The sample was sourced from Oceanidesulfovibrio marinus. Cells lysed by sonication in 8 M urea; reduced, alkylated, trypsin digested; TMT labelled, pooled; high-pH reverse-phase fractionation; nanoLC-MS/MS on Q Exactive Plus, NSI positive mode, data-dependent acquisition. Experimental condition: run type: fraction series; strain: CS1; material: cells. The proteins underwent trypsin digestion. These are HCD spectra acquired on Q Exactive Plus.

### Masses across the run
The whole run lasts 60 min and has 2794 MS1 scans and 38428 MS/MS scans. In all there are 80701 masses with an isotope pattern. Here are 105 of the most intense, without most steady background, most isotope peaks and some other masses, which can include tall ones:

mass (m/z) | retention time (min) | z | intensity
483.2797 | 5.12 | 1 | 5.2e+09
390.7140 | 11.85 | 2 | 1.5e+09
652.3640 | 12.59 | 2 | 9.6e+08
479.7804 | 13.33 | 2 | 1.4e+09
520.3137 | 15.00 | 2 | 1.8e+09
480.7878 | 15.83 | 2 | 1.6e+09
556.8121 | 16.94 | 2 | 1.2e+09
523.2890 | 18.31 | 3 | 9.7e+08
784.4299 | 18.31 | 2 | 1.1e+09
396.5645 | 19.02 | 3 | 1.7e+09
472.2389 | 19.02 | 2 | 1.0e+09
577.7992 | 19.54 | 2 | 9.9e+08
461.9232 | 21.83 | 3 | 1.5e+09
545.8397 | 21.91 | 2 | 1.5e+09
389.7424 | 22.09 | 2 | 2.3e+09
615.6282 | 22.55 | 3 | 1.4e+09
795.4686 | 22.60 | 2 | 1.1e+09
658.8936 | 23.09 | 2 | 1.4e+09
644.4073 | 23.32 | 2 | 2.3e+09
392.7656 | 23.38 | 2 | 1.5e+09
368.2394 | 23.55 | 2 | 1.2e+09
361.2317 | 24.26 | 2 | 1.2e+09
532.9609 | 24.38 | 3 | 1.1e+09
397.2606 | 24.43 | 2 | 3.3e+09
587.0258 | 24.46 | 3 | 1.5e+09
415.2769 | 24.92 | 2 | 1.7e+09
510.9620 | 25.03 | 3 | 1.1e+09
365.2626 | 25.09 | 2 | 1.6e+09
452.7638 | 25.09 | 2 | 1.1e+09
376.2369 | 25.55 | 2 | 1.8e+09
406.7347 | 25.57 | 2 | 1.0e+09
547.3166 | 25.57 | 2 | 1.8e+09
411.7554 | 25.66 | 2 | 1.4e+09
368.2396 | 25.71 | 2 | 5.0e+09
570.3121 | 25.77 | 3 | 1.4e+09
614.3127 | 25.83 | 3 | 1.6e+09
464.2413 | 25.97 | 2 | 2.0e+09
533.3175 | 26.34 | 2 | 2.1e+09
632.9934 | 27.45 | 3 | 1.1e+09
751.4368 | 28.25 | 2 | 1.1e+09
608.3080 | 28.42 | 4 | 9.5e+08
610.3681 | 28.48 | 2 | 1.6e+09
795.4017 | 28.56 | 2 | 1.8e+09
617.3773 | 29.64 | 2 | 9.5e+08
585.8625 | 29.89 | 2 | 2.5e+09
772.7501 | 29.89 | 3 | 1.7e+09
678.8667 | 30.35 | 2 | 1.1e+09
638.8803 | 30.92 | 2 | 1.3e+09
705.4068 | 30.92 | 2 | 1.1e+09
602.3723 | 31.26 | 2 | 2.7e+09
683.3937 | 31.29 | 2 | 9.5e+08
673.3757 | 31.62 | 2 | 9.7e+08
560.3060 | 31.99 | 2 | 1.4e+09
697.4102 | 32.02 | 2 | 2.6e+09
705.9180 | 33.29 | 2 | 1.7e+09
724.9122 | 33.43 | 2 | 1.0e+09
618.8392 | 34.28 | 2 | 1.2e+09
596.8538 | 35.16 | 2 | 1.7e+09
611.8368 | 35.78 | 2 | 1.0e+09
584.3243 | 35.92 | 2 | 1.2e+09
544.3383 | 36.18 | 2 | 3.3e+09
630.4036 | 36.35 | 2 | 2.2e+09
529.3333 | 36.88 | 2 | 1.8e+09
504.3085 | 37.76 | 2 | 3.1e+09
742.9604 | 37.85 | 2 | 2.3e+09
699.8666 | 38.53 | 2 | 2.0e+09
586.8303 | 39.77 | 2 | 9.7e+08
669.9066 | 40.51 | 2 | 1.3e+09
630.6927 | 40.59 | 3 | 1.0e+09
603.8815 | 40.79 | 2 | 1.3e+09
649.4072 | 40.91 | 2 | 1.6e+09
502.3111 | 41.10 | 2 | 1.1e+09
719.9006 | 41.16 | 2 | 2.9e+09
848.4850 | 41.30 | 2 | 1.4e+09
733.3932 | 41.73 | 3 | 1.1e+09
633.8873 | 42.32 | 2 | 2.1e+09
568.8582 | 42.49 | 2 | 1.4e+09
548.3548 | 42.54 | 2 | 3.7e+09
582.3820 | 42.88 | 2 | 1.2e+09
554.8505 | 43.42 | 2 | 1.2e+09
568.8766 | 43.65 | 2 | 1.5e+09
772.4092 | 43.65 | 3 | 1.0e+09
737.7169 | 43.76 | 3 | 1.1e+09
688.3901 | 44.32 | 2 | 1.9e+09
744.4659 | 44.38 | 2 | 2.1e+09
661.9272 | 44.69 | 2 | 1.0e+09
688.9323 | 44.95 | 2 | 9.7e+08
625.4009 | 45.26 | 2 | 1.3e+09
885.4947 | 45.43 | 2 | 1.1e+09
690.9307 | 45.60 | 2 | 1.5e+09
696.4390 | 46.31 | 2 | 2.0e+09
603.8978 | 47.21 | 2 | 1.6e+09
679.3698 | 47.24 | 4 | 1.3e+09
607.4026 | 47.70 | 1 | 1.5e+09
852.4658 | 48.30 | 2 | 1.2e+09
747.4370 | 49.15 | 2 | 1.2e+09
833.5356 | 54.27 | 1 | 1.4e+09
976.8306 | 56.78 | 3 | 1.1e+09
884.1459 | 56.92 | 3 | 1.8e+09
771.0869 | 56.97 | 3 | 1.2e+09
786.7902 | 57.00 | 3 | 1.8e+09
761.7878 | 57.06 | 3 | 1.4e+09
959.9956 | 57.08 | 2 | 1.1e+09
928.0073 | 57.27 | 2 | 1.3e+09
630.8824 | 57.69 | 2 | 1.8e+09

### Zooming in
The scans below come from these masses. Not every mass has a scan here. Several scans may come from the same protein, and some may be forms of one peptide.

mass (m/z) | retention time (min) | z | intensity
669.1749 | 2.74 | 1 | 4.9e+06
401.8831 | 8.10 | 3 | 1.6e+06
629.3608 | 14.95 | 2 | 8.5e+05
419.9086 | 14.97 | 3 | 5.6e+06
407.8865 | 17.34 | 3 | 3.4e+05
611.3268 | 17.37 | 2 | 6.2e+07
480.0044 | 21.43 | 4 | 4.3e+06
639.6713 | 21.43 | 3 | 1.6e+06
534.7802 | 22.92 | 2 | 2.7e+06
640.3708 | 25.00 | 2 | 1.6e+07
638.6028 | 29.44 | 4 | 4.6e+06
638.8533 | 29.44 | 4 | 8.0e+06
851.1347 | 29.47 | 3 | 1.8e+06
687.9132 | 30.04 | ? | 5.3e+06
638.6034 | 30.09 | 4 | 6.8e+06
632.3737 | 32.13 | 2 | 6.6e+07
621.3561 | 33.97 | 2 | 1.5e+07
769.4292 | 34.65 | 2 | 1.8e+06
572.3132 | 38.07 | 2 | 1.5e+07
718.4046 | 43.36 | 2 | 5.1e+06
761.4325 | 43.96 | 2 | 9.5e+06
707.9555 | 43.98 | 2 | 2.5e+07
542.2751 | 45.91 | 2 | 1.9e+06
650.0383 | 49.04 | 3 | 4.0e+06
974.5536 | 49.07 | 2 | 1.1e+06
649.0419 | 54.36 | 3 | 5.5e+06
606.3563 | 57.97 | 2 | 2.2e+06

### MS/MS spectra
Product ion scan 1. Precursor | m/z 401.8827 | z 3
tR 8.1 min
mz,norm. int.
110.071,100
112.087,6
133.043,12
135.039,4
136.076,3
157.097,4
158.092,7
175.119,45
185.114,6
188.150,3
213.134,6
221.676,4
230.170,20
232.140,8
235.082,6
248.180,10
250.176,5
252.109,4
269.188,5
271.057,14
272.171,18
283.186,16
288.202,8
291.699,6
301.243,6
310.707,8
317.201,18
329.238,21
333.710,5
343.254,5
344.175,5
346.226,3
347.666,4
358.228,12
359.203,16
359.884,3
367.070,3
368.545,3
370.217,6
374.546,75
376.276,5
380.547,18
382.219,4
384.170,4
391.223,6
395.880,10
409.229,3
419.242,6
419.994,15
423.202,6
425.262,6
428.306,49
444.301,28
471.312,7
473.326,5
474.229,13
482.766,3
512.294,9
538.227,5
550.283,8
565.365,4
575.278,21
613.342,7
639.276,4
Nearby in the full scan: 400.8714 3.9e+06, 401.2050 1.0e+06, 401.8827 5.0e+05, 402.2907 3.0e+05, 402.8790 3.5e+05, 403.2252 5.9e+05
Interpreted peaks: imm. H = 110.071; imm. R-NH3 = 112.087; y1-NH3 = 158.092; y1 = 175.119; whole tag = 230.170; b3^2 = 283.186; a1 = 301.243; b1 = 329.238; b4^2 = 333.710; y3-CH4SO = 359.203; precursor-CH4SO^3 = 380.547; b5-H2O^2 = 382.219; b5^2 = 391.223; precursor-H2O^3 = 395.880; y3 = 423.202; b2 = 428.306; y4-CH4SO = 474.229; y4 = 538.227; b3 = 565.365; y5-CH4SO = 575.278; y5 = 639.276
Proposed peptides:
1) (+229.16)-VVHTDTM(+15.99)R	near certain
Source protein: M23ase beta-sheet core domain-containing protein (E8L03_06150, A0ABX6NE69)

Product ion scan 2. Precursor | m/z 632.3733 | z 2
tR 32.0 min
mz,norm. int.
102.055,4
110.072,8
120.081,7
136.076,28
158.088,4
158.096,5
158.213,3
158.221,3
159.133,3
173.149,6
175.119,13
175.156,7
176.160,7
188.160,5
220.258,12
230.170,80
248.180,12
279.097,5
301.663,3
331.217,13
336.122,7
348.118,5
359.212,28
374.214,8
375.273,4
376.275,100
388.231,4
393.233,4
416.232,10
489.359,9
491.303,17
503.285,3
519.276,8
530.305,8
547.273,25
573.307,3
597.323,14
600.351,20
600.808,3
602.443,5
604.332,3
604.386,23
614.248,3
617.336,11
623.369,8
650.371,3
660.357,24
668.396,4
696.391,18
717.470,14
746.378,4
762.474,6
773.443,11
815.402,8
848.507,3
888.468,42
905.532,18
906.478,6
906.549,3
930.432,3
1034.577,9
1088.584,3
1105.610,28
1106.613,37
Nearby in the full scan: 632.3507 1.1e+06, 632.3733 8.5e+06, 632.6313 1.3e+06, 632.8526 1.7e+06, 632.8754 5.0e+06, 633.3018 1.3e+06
Interpreted peaks: imm. E = 102.055; whole tag = 230.170; a1 = 331.217; b1 = 359.212; y1 = 376.275; b2 = 416.232; y2 = 491.303; a3 = 519.276; b3 = 547.273; y3 = 604.386; precursor-H2O^2 = 623.369; b4 = 660.357; y4 = 717.470; b5 = 773.443; y5 = 848.507; b6 = 888.468; y6 = 905.532
Proposed peptides:
1) (+229.16)-EGMIIDK(+229.16)	near certain
Source protein: TRAP transporter substrate-binding protein (E8L03_18850, A0ABX6NJM5)

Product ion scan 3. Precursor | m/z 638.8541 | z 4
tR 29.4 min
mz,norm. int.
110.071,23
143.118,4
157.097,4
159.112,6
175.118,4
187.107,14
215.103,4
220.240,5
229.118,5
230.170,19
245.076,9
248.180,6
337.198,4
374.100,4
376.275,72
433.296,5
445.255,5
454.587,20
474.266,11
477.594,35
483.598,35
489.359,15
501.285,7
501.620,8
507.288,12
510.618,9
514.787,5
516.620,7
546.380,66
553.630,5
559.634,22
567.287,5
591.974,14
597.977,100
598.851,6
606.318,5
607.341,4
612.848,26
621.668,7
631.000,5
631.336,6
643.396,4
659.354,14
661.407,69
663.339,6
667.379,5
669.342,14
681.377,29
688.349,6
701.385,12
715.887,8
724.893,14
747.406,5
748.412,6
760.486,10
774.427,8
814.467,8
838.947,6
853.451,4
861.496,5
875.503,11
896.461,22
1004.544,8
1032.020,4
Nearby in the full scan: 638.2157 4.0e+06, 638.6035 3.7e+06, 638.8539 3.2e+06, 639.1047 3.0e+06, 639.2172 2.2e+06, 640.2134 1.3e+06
Interpreted peaks: imm. H = 110.071; internal SV-CO = 159.112; internal SV = 187.107; internal DV = 215.103; internal VE = 229.118; whole tag = 230.170; internal ED = 245.076; y1 = 376.275; b10^3 = 454.587; b11^3 = 483.598; y2 = 489.359; b7^2 = 514.787; b12^3 = 516.620; y3 = 546.380; b13^3 = 559.634; b14^3 = 597.977; b9^2 = 612.848; b15^3 = 631.000; b15^3+i = 631.336; y4-H2O = 643.396; b4 = 659.354; y4 = 661.407; b16^3 = 669.342; b10^2 = 681.377; b17^3 = 688.349; b11-H2O^2 = 715.887; b11^2 = 724.893; b12^2 = 774.427; b13^2 = 838.947; y6 = 875.503; b14^2 = 896.461; y7 = 1004.544; b17^2 = 1032.020
Proposed peptides:
1) (+229.16)-N(+0.98)LSNNVRPVHSVEDVDGLK(+229.16) isolated at M+1	toss-up
2) (+229.16)-NLSN(+0.98)NVRPVHSVEDVDGLK(+229.16) isolated at M+1	long shot
Source protein: TRAP transporter substrate-binding protein (E8L03_18850, A0ABX6NJM5), if the peptide is right

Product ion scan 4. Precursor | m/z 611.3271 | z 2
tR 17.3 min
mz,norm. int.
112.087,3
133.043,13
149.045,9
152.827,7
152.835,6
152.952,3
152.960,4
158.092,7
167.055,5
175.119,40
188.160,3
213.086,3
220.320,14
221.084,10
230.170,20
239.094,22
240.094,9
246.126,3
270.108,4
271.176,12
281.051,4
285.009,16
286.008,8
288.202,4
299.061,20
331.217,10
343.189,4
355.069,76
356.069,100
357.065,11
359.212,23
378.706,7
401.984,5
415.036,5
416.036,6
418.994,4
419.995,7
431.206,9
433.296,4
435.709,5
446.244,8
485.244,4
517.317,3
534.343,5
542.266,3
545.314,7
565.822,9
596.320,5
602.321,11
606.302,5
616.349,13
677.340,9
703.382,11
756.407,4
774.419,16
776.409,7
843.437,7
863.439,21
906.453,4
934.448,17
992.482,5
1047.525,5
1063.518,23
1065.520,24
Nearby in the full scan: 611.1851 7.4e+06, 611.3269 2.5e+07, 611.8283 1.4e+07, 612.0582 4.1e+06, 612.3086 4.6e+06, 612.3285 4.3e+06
Interpreted peaks: imm. R-NH3 = 112.087; imm. C(cam) = 133.043; y1-NH3 = 158.092; y1 = 175.119; whole tag = 230.170; y2-NH3 = 271.176; y2 = 288.202; a1 = 331.217; b1 = 359.212; y3-NH3 = 431.206; b2 = 446.244; a3 = 517.317; b3 = 545.314; precursor-H2O^2 = 602.321; y5 = 606.302; b4 = 616.349; y6 = 677.340; b5 = 703.382; b6-H2O = 756.407; b6 = 774.419; y7 = 776.409; y8 = 863.439; a7 = 906.453; b7 = 934.448; b8 = 1047.525
Proposed peptides:
1) (+229.16)-ESVASAC(+57.02)IR	near certain
Source protein: Pyridoxal phosphate homeostasis protein (DQK91_04255, A0A6P1ZJX2)

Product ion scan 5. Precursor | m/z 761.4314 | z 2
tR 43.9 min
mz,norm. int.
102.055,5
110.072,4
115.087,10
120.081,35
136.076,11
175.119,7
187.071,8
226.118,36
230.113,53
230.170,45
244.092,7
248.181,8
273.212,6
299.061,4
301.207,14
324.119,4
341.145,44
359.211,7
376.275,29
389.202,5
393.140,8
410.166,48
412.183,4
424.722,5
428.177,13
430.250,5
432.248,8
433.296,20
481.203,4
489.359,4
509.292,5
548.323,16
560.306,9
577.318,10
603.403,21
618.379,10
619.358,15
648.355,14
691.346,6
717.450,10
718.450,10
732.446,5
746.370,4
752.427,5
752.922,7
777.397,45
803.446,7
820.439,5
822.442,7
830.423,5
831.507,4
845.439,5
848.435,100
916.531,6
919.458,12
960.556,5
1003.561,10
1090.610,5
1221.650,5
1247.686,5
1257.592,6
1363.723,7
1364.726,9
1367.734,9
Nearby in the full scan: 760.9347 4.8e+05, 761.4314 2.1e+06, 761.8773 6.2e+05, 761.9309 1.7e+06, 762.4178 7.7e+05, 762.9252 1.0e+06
Interpreted peaks: whole tag = 230.170; a1 = 273.212; b1 = 301.207; y1 = 376.275; b2 = 432.248; y2 = 489.359; b4 = 560.306; y3 = 603.403; b5 = 691.346; precursor-H2O^2 = 752.427; precursor-NH3^2 = 752.922; y5 = 831.507; b7 = 919.458; y8 = 1090.610; y9 = 1221.650
Proposed peptides:
1) (+229.16)-AMGAMLDNLK(+229.16)	near certain
Source protein: HAMP domain-containing protein (E8L03_00715, A0ABX6NBB4)

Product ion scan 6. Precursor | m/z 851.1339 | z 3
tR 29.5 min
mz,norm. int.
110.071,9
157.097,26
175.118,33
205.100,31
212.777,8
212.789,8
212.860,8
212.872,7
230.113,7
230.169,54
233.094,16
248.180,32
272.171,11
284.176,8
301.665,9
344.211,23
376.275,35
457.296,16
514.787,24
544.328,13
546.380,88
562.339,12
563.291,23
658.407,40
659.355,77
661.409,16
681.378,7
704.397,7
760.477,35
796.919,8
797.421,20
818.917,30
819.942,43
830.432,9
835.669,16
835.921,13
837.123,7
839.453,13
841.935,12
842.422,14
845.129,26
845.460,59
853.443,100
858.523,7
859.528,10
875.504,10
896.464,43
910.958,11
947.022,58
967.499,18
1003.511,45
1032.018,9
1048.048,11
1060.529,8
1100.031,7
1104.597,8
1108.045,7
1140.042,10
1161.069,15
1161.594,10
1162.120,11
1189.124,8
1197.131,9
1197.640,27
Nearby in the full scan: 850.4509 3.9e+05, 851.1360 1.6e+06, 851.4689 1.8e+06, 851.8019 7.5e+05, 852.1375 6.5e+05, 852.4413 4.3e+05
Interpreted peaks: imm. H = 110.071; whole tag = 230.169; b1 = 344.211; y1 = 376.275; b2 = 457.296; b7^2 = 514.787; b3 = 544.328; y3 = 546.380; b4 = 659.355; y4 = 661.409; b10^2 = 681.378; y5 = 760.477; b13-NH3^2 = 830.432; precursor-H2O^3 = 845.129; precursor-NH3^3 = 845.460; y6 = 875.504; b14^2 = 896.464; y15^2 = 947.022; b16^2 = 1003.511; b17^2 = 1032.018; y17^2 = 1048.048; y18^2 = 1104.597
Proposed peptides:
1) (+229.16)-NLSN(+0.98)NVRPVHSVEDVDGLK(+229.16)	near certain
Source protein: TRAP transporter substrate-binding protein (E8L03_18850, A0ABX6NJM5)

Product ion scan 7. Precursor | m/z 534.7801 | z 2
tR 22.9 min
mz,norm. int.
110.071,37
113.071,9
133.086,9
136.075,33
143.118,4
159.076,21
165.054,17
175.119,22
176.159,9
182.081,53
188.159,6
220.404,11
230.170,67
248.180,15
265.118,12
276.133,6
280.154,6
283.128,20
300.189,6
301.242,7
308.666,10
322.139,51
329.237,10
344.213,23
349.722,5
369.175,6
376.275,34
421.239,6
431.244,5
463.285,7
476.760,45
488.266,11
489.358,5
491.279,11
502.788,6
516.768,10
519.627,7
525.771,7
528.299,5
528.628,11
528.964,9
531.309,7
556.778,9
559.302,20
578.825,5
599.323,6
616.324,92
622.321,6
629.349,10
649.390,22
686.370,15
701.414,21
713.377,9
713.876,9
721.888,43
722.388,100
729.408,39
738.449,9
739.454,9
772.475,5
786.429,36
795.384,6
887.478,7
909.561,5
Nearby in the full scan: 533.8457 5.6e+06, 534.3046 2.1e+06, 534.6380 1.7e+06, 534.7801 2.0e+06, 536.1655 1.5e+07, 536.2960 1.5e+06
Interpreted peaks: imm. Y = 136.075; y1 = 182.081; whole tag = 230.170; y2-H2O = 265.118; y2 = 283.128; y3-H2O = 322.139; b1 = 344.213; b2 = 431.244; b3 = 488.266; precursor-H2O^2 = 525.771; a4 = 531.309; b4 = 559.302; b5 = 616.324; a6 = 701.414; b6 = 729.408; b7 = 786.429; b8 = 887.478
Proposed peptides:
1) (+229.16)-NSGAGLGTY	near certain
Source protein: histidine kinase (DQK91_04775, A0A6P1ZK61)

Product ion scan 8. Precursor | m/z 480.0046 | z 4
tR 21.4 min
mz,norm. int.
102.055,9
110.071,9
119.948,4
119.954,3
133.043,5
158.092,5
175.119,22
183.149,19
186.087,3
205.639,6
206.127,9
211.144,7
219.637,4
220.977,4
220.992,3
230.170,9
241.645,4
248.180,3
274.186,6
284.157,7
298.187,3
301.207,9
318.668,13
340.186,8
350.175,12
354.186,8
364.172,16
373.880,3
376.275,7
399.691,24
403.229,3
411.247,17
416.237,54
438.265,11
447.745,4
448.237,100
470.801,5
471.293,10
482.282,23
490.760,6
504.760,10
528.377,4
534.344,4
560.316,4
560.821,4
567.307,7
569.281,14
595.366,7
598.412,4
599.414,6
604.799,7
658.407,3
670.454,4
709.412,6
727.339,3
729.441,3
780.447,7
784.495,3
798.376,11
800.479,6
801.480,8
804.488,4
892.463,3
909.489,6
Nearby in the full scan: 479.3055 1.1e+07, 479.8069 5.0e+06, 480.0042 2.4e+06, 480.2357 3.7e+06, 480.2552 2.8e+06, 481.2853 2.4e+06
Interpreted peaks: imm. E = 102.055; imm. H = 110.071; imm. C(cam) = 133.043; y1-NH3 = 158.092; y1 = 175.119; internal PI-CO = 183.149; internal AN = 186.087; y3^2 = 206.127; internal PI = 211.144; b2^2 = 219.637; whole tag = 230.170; y4^2 = 241.645; y2 = 274.186; b3^2 = 284.157; y5^2 = 298.187; b1 = 301.207; internal PIE = 340.186; b4^2 = 364.172; y10^3 = 373.880; b5^2 = 399.691; y3 = 411.247; b2 = 438.265; y4 = 482.282; b7^2 = 504.760; y10^2 = 560.316; y10^2+i = 560.821; b3 = 567.307; b8^2 = 569.281; y5 = 595.366; b9^2 = 604.799; y6 = 709.412; b4 = 727.339; y7 = 780.447; b5 = 798.376; y8-NH3 = 892.463; y8 = 909.489
Proposed peptides:
1) (+229.16)-AHEC(+57.02)APIEANLAHVR	near certain
Source protein: Pyridoxal phosphate homeostasis protein (DQK91_04255, A0A6P1ZJX2)

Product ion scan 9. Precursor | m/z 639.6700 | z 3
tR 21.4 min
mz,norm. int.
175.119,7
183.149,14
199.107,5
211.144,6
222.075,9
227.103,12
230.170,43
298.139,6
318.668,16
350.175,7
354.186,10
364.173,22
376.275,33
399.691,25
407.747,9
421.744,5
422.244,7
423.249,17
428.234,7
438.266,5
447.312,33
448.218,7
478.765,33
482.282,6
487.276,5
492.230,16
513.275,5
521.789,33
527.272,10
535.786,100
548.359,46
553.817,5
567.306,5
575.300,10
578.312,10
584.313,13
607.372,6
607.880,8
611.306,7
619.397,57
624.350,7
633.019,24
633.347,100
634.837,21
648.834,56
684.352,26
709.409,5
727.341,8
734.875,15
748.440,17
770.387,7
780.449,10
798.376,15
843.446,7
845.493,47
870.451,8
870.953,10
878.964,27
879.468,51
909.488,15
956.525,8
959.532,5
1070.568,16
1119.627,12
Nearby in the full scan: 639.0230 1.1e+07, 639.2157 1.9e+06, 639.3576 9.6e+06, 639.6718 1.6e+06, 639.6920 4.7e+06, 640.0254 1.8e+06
Same neutral mass as scan 8, in a different charge state and at about the same time. The peaks in common include that scan's b4^2, b5, b5^2, y1, y4, y6, y7 and y8.
Interpreted peaks: y1 = 175.119; whole tag = 230.170; b4^2 = 364.173; b5^2 = 399.691; b2 = 438.266; b6^2 = 448.218; y4 = 482.282; b3 = 567.306; y6 = 709.409; b4 = 727.341; y7 = 780.449; b5 = 798.376; y8 = 909.488; y10 = 1119.627
Proposed peptides:
1) (+229.16)-AHEC(+57.02)APIEANLAHVR	very likely
Source protein: Pyridoxal phosphate homeostasis protein (DQK91_04255, A0A6P1ZJX2)

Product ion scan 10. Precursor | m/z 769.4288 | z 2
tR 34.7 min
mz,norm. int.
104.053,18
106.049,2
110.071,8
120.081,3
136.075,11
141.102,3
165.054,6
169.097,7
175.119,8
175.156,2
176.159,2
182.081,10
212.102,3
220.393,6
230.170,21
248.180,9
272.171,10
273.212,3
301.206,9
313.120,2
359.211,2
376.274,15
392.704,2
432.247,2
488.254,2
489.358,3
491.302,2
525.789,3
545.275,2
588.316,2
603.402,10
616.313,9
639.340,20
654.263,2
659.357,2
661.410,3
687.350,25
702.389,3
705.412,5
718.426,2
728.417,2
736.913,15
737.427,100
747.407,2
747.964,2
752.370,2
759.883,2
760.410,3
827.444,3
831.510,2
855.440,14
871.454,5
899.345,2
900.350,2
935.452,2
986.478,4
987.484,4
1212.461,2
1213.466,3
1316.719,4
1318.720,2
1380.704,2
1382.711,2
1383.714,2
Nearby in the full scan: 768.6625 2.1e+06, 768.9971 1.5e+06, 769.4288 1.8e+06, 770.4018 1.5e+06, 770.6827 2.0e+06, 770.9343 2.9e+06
Relative to scan 5, the neutral mass is about 15.99 Da heavier. Recurring here: scan 5's b1, b2, y1, y2, y3 and y5. Moved by the same mass: scan 5's b7 to 935.452.
Interpreted peaks: imm. M = 104.053; whole tag = 230.170; a1 = 273.212; b1 = 301.206; y1 = 376.274; b2 = 432.247; y2 = 489.358; y3 = 603.402; y4 = 718.426; precursor-CH4SO^2 = 737.427; y5 = 831.510; b7-CH4SO = 871.454; b7 = 935.452
Proposed peptides:
1) (+229.16)-AMGAM(+15.99)LDNLK(+229.16)	very likely
Source protein: HAMP domain-containing protein (E8L03_00715, A0ABX6NBB4)

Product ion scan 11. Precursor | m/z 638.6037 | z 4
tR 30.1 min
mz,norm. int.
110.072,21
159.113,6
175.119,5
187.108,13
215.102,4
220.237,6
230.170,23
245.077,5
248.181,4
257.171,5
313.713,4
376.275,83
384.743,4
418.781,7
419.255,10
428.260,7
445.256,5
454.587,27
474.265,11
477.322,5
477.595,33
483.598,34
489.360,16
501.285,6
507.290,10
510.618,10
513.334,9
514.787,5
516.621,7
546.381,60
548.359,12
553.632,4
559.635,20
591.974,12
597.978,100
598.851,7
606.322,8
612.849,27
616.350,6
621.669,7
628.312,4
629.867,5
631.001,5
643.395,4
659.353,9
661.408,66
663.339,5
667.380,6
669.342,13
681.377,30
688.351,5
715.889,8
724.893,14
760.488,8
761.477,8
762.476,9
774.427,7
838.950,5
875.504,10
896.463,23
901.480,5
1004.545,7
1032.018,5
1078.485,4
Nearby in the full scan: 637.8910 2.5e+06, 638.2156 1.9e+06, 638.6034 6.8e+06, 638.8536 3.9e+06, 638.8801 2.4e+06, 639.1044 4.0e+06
The same neutral mass as scan 6, at another charge. A modification may sit on another residue here, which would move the fragments between the two sites. Shared peaks include that scan's b7^2, b10^2, b14^2, b17^2, y1, y3, y4 and y6.
Interpreted peaks: imm. H = 110.072; internal SV-CO = 159.113; internal SV = 187.108; internal DV = 215.102; whole tag = 230.170; internal ED = 245.077; y1 = 376.275; b10^3 = 454.587; b11^3 = 483.598; y2 = 489.360; b7^2 = 514.787; b12^3 = 516.621; y3 = 546.381; b13^3 = 559.635; b14^3 = 597.978; b9^2 = 612.849; b15^3 = 631.001; y4-H2O = 643.395; b4 = 659.353; y4 = 661.408; b16^3 = 669.342; b10^2 = 681.377; b17^3 = 688.351; b11-H2O^2 = 715.889; b11^2 = 724.893; b12^2 = 774.427; b13^2 = 838.950; y6 = 875.504; b14^2 = 896.463; y7 = 1004.545; b17^2 = 1032.018
Proposed peptides:
1) (+229.16)-N(+0.98)LSNNVRPVHSVEDVDGLK(+229.16)	likely
2) (+229.16)-NLSN(+0.98)NVRPVHSVEDVDGLK(+229.16)	long shot
Source protein: TRAP transporter substrate-binding protein (E8L03_18850, A0ABX6NJM5)

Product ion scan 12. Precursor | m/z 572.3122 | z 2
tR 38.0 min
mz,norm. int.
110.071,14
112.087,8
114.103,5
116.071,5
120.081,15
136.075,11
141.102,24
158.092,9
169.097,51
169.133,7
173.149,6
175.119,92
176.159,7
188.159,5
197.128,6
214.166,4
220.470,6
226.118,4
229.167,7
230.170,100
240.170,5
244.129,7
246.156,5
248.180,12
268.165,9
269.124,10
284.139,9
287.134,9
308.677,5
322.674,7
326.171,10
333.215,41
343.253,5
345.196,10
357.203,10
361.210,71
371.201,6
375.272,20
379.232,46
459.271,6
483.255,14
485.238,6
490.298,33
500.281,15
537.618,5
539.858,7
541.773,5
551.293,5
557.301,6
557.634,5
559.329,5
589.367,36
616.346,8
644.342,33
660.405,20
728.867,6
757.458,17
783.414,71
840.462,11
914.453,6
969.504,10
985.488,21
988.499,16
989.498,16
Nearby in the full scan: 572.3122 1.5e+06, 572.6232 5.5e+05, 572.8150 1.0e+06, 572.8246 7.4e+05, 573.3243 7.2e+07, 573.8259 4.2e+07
Interpreted peaks: imm. R-NH3 = 112.087; y1-NH3 = 158.092; y1 = 175.119; whole tag = 230.170; y2-NH3 = 287.134; internal PVE = 326.171; a1 = 333.215; b1 = 361.210; y4-NH3 = 483.255; y4 = 500.281; a3 = 616.346; b3 = 644.342; y6 = 783.414; b5 = 840.462; b6 = 969.504
Proposed peptides:
1) (+229.16)-MPWPVER	very likely
Source protein: M23ase beta-sheet core domain-containing protein (E8L03_06150, A0ABX6NE69)

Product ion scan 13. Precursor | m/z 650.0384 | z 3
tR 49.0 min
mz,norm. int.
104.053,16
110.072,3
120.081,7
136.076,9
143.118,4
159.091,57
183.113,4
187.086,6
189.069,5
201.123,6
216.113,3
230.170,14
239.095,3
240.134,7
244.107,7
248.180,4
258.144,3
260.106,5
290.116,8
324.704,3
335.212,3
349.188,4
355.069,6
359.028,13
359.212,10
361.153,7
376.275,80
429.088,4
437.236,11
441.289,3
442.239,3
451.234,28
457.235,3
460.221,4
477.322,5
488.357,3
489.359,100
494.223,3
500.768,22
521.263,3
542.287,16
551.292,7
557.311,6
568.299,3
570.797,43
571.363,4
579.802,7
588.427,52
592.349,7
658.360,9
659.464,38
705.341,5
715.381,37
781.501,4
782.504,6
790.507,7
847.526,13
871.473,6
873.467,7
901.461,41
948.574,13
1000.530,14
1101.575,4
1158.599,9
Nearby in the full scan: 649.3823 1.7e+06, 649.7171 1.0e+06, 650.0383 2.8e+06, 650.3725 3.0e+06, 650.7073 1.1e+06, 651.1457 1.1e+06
Interpreted peaks: imm. M = 104.053; imm. W = 159.091; internal VT-H2O = 183.113; internal GM = 189.069; internal VT = 201.123; internal GW-CO = 216.113; whole tag = 230.170; internal VTG-H2O = 240.134; internal GW = 244.107; internal VTG = 258.144; internal GMA = 260.106; internal TGM = 290.116; b1 = 359.212; internal TGMA = 361.153; y1 = 376.275; y2 = 489.359; b3 = 557.311; y3 = 588.427; b4 = 658.360; y4 = 659.464; b5 = 715.381; y5 = 790.507; y6 = 847.526; a6 = 873.467; b6 = 901.461; y7 = 948.574; b7 = 1000.530; b8 = 1101.575; b9 = 1158.599
Proposed peptides:
1) (+229.16)-EPTTGWVTGMAVIK(+229.16)	near certain
Source protein: HAMP domain-containing protein (E8L03_00715, A0ABX6NBB4)

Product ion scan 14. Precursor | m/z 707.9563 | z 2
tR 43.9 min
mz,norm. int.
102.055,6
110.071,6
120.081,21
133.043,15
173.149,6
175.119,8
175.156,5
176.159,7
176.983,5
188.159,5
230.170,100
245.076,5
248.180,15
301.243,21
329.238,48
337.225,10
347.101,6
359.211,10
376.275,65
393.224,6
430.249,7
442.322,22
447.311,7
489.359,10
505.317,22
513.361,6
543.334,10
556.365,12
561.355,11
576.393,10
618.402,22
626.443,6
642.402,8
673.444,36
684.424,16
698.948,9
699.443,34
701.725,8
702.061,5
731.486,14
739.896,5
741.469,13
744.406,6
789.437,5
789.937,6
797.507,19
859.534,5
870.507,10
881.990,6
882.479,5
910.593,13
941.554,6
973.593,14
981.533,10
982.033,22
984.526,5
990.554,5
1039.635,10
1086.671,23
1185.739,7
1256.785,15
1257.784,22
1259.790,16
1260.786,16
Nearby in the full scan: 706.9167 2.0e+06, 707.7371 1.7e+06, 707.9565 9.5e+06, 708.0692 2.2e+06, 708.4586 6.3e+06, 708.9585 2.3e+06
Interpreted peaks: imm. E = 102.055; whole tag = 230.170; a1 = 301.243; b1 = 329.238; y1 = 376.275; b2 = 442.322; y2 = 505.317; b3 = 556.365; y3 = 618.402; b4 = 684.424; precursor-H2O^2 = 698.948; precursor-NH3^2 = 699.443; y4 = 731.486; b5 = 797.507; b6 = 910.593; y6 = 973.593; b7 = 1039.635; y7 = 1086.671
Proposed peptides:
1) (+229.16)-VLNQLIEK(+229.16)	near certain
Source protein: HAMP domain-containing protein (E8L03_00715, A0ABX6NBB4)

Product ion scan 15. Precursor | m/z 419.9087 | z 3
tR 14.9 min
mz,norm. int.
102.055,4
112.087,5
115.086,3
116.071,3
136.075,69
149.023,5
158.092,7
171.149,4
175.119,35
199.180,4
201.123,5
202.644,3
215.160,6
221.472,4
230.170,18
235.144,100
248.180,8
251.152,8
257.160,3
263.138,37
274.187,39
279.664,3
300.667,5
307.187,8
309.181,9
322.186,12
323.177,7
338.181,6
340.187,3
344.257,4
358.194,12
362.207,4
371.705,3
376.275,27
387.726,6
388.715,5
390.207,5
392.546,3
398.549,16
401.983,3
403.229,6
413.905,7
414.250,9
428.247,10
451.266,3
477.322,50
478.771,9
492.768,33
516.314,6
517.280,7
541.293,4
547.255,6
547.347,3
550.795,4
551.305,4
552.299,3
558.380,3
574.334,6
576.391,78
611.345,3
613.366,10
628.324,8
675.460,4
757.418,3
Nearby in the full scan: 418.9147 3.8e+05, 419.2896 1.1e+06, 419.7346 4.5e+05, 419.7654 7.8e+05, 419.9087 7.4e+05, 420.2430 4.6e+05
Interpreted peaks: imm. E = 102.055; imm. R-NH3 = 112.087; y1-NH3 = 158.092; y1 = 175.119; whole tag = 230.170; b2^2 = 251.152; y2-NH3 = 257.160; y2 = 274.187; b3^2 = 279.664; y5^2 = 307.187; b4^2 = 323.177; internal PLE = 340.187; b5^2 = 371.705; y3 = 403.229; precursor-H2O^3 = 413.905; b6^2 = 428.247; b7^2 = 492.768; y4 = 516.314; b3-NH3 = 541.293; y5 = 613.366; b4-NH3 = 628.324; y7 = 757.418
Proposed peptides:
1) (+229.16)-RDGSPLEVR	near certain
Source protein: histidine kinase (DQK91_04775, A0A6P1ZK61)

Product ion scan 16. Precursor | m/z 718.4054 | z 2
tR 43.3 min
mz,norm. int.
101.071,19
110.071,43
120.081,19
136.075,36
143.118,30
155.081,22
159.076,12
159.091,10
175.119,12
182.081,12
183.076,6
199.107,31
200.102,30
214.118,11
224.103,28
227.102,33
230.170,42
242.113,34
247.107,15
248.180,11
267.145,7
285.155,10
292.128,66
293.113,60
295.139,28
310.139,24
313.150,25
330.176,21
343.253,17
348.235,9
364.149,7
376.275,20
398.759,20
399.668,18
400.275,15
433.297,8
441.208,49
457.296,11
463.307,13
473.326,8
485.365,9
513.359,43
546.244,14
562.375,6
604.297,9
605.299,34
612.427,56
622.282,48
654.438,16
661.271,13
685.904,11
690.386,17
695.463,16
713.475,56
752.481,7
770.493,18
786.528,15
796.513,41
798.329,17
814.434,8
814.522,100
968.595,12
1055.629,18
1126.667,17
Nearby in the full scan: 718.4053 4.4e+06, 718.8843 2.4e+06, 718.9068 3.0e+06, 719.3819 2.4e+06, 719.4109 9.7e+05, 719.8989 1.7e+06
Interpreted peaks: imm. Q = 101.071; imm. Y = 136.075; y1 = 182.081; internal PGS-H2O = 224.103; whole tag = 230.170; internal PGS = 242.113; y2-H2O = 292.128; y2-NH3 = 293.113; y2 = 310.139; internal PGSA = 313.150; b1 = 343.253; y3-NH3 = 364.149; b2 = 400.275; internal PGSAQ = 441.208; a3 = 485.365; b3 = 513.359; b4 = 612.427; y6 = 622.282; b5-H2O = 695.463; b5 = 713.475; a6 = 786.528; b6-H2O = 796.513; b6 = 814.522; b8 = 968.595; b9 = 1055.629; b10 = 1126.667
Proposed peptides:
1) (+229.16)-LGIVTTPGSAQY	near certain
Source protein: TRAP transporter substrate-binding protein (E8L03_18850, A0ABX6NJM5)

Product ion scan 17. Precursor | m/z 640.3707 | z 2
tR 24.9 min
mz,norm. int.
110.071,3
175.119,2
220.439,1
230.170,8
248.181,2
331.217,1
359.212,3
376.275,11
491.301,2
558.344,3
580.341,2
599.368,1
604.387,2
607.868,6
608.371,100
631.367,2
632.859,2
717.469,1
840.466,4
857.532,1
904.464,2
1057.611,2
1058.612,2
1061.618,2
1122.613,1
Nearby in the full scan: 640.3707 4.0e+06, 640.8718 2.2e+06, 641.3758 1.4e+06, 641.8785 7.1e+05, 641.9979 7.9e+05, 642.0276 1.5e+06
Compared with scan 2, the neutral mass is about 15.99 Da heavier. The peaks in common include scan 2's b1, y1, y2, y3 and y4. Shifted by that mass: that scan's b6 to 904.464.
Interpreted peaks: whole tag = 230.170; a1 = 331.217; b1 = 359.212; y1 = 376.275; y2 = 491.301; y3 = 604.387; precursor-CH4SO^2 = 608.371; precursor-H2O^2 = 631.367; y4 = 717.469; b6-CH4SO = 840.466; y6-CH4SO = 857.532; b6 = 904.464
Proposed peptides:
1) (+229.16)-EGM(+15.99)IIDK(+229.16)	very likely
Source protein: TRAP transporter substrate-binding protein (E8L03_18850, A0ABX6NJM5)

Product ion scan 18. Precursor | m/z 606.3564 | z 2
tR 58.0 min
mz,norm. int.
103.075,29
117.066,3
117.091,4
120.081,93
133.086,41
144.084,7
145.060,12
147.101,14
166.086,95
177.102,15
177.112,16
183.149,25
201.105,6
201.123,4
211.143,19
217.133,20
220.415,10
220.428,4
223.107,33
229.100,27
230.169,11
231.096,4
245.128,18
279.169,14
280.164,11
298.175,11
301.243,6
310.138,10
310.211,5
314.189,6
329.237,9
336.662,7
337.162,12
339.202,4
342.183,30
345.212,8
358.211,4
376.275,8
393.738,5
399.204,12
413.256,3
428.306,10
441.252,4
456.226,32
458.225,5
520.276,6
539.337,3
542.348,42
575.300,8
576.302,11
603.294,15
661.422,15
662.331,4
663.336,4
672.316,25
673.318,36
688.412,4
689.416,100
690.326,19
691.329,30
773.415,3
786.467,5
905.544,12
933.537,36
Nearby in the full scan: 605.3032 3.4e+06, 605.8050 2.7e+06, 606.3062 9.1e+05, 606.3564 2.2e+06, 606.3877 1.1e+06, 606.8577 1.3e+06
Interpreted peaks: imm. F = 120.081; y1 = 166.086; whole tag = 230.169; y2 = 279.169; a1 = 301.243; b1 = 329.237; internal PFL = 358.211; b2 = 428.306; b3 = 542.348; a4 = 661.422; b4 = 689.416; b5 = 786.467; a6 = 905.544; b6 = 933.537
Proposed peptides:
1) (+229.16)-VVNFPFLF	near certain
Source protein: TRAP transporter substrate-binding protein (E8L03_18850, A0ABX6NJM5)

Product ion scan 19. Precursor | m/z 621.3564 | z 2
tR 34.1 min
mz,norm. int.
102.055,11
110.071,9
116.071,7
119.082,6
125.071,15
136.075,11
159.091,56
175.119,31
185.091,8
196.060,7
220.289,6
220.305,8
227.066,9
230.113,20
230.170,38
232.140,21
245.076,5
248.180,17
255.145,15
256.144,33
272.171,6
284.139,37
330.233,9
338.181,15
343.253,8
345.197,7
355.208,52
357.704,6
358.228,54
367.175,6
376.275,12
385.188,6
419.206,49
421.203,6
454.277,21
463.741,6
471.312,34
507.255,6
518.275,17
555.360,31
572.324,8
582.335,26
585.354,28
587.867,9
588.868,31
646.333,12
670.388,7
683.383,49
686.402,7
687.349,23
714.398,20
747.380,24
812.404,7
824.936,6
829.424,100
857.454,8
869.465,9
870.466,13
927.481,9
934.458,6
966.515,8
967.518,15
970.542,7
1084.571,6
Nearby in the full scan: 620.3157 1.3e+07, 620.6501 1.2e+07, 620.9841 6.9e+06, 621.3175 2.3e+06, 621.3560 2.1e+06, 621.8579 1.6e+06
Interpreted peaks: y1 = 175.119; whole tag = 230.170; y2-NH3 = 255.145; y2 = 272.171; b1 = 343.253; y5 = 555.360; b3 = 572.324; y6 = 670.388; b4 = 687.349; b6 = 857.454; b7 = 970.542
Proposed peptides:
1) (+229.16)-LNDDIGIPR	very likely
Source protein: Alcohol dehydrogenase (DQK91_05645, A0A6P1ZHW3)
Further peaks fit a co-eluting peptide: (+229.16)-QLNEDPWTQVPM(+15.99)R (3+, m/z 620.32): y3 = 419.206; b2 = 471.312; y4 = 518.275; b3 = 585.354; y5 = 646.333; b4 = 714.398; y6 = 747.380; b5 = 829.424

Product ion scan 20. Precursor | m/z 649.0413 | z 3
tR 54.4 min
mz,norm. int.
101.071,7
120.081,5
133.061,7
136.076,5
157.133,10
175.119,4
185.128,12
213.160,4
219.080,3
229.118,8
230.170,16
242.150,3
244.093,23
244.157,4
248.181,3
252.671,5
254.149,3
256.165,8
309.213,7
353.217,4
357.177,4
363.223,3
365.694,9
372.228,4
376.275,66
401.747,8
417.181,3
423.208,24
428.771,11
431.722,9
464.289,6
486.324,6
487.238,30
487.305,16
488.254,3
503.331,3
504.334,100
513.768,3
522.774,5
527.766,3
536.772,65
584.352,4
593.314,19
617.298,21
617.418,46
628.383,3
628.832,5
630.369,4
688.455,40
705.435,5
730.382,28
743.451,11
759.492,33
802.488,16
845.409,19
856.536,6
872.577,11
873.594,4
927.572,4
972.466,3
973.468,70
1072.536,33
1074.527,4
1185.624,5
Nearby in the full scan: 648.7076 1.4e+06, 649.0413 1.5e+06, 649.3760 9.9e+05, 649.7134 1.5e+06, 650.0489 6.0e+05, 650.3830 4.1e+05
Interpreted peaks: imm. Q = 101.071; internal LA-CO = 157.133; internal LA = 185.128; internal VL = 213.160; internal LD = 229.118; whole tag = 230.170; internal IQ = 242.150; internal DQ = 244.093; y2-NH3^2 = 244.157; y2^2 = 252.671; internal LAA = 256.165; y3^2 = 309.213; internal LDQ = 357.177; y1 = 376.275; y7^2 = 486.324; y2-NH3 = 487.305; b2 = 488.254; y2 = 504.334; b3 = 617.298; y3 = 617.418; y4 = 688.455; b4 = 730.382; y5 = 759.492; b5 = 845.409; y6 = 872.577; b6 = 973.468; b7 = 1072.536; b8 = 1185.624
Proposed peptides:
1) (+229.16)-EEELDQVLAAIQK(+229.16) isolated at M+1	near certain
Source protein: M23ase beta-sheet core domain-containing protein (E8L03_06150, A0ABX6NE69)

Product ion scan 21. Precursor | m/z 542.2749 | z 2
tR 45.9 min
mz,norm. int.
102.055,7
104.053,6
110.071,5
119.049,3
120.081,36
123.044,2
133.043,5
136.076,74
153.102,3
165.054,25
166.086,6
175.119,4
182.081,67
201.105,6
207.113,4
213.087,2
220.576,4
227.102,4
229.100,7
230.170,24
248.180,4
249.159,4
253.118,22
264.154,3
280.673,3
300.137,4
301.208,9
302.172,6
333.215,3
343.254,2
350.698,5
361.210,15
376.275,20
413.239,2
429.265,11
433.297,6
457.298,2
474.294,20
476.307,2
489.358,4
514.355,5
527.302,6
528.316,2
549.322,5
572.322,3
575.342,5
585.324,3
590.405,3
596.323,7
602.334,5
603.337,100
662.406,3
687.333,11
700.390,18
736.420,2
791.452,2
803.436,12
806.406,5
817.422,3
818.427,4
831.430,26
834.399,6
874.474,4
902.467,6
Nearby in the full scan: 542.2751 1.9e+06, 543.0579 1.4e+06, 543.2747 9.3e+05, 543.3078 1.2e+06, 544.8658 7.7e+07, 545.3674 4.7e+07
Interpreted peaks: imm. E = 102.055; imm. M = 104.053; imm. Y = 136.076; y1 = 182.081; internal PM-CO = 201.105; internal EP = 227.102; internal PM = 229.100; whole tag = 230.170; y2 = 253.118; internal PMA = 300.137; a1 = 333.215; b1 = 361.210; b2 = 474.294; a3 = 575.342; b3-H2O = 585.324; b3 = 603.337; b4 = 700.390; a5 = 803.436; b5 = 831.430; a6 = 874.474; b6 = 902.467
Proposed peptides:
1) (+229.16)-MLEPMAY	near certain
Source protein: histidine kinase (DQK91_04775, A0A6P1ZK61)

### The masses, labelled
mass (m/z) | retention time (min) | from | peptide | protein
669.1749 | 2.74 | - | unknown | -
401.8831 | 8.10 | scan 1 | (+229.16)-VVHTDTM(+15.99)R | M23ase beta-sheet core domain-containing protein (A0ABX6NE69)
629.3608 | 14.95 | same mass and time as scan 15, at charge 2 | (+229.16)-RDGSPLEVR | histidine kinase (A0A6P1ZK61)
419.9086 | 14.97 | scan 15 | (+229.16)-RDGSPLEVR | histidine kinase (A0A6P1ZK61)
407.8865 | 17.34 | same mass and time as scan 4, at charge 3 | (+229.16)-ESVASAC(+57.02)IR | Pyridoxal phosphate homeostasis protein (A0A6P1ZJX2)
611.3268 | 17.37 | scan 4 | (+229.16)-ESVASAC(+57.02)IR | Pyridoxal phosphate homeostasis protein (A0A6P1ZJX2)
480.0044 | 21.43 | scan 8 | (+229.16)-AHEC(+57.02)APIEANLAHVR | Pyridoxal phosphate homeostasis protein (A0A6P1ZJX2)
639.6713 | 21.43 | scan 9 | (+229.16)-AHEC(+57.02)APIEANLAHVR | Pyridoxal phosphate homeostasis protein (A0A6P1ZJX2)
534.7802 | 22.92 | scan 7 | (+229.16)-NSGAGLGTY | histidine kinase (A0A6P1ZK61)
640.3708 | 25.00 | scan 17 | (+229.16)-EGM(+15.99)IIDK(+229.16) | TRAP transporter substrate-binding protein (A0ABX6NJM5)
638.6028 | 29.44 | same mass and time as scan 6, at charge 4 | (+229.16)-NLSN(+0.98)NVRPVHSVEDVDGLK(+229.16) | TRAP transporter substrate-binding protein (A0ABX6NJM5)
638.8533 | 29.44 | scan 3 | (+229.16)-N(+0.98)LSNNVRPVHSVEDVDGLK(+229.16) isolated at M+1 (only a guess) | TRAP transporter substrate-binding protein (A0ABX6NJM5), if the peptide is right
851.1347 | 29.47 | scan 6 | (+229.16)-NLSN(+0.98)NVRPVHSVEDVDGLK(+229.16) | TRAP transporter substrate-binding protein (A0ABX6NJM5)
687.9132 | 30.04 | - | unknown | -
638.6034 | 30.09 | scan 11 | (+229.16)-N(+0.98)LSNNVRPVHSVEDVDGLK(+229.16) (site uncertain) | TRAP transporter substrate-binding protein (A0ABX6NJM5)
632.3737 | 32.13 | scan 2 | (+229.16)-EGMIIDK(+229.16) | TRAP transporter substrate-binding protein (A0ABX6NJM5)
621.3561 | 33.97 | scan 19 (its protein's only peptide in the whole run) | (+229.16)-LNDDIGIPR | Alcohol dehydrogenase (A0A6P1ZHW3) (rests on one peptide)
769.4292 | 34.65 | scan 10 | (+229.16)-AMGAM(+15.99)LDNLK(+229.16) | HAMP domain-containing protein (A0ABX6NBB4)
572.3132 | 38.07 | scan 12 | (+229.16)-MPWPVER | M23ase beta-sheet core domain-containing protein (A0ABX6NE69)
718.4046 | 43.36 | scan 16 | (+229.16)-LGIVTTPGSAQY | TRAP transporter substrate-binding protein (A0ABX6NJM5)
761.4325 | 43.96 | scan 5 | (+229.16)-AMGAMLDNLK(+229.16) | HAMP domain-containing protein (A0ABX6NBB4)
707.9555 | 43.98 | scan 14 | (+229.16)-VLNQLIEK(+229.16) | HAMP domain-containing protein (A0ABX6NBB4)
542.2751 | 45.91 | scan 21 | (+229.16)-MLEPMAY | histidine kinase (A0A6P1ZK61)
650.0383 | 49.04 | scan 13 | (+229.16)-EPTTGWVTGMAVIK(+229.16) | HAMP domain-containing protein (A0ABX6NBB4)
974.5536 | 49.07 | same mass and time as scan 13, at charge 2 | (+229.16)-EPTTGWVTGMAVIK(+229.16) | HAMP domain-containing protein (A0ABX6NBB4)
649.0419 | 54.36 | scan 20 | (+229.16)-EEELDQVLAAIQK(+229.16) isolated at M+1 | M23ase beta-sheet core domain-containing protein (A0ABX6NE69)
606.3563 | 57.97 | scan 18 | (+229.16)-VVNFPFLF | TRAP transporter substrate-binding protein (A0ABX6NJM5)

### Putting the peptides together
- Scans 1, 12 and 20: 3 peptides of M23ase beta-sheet core domain-containing protein (E8L03_06150, A0ABX6NE69). These scans cover residues 216-228, 310-316 and 352-359 of its 432 residues.
- Scans 2, 6, 11, 16, 17 and 18: 4 peptides of TRAP transporter substrate-binding protein (E8L03_18850, A0ABX6NJM5). These scans cover residues 29-40, 102-109, 148-166 and 283-289 of its 327 residues. Scan 3 may belong here too.
- Scans 4, 8 and 9: 2 peptides of Pyridoxal phosphate homeostasis protein (DQK91_04255, A0A6P1ZJX2). These scans cover residues 2-25 of its 233 residues.
- Scans 5, 10, 13 and 14: 3 peptides of HAMP domain-containing protein (E8L03_00715, A0ABX6NBB4). These scans cover residues 256-269, 343-352 and 666-673 of its 678 residues.
- Scans 7, 15 and 21: 3 peptides of histidine kinase (DQK91_04775, A0A6P1ZK61). These scans cover residues 99-107, 224-230 and 315-323 of its 355 residues.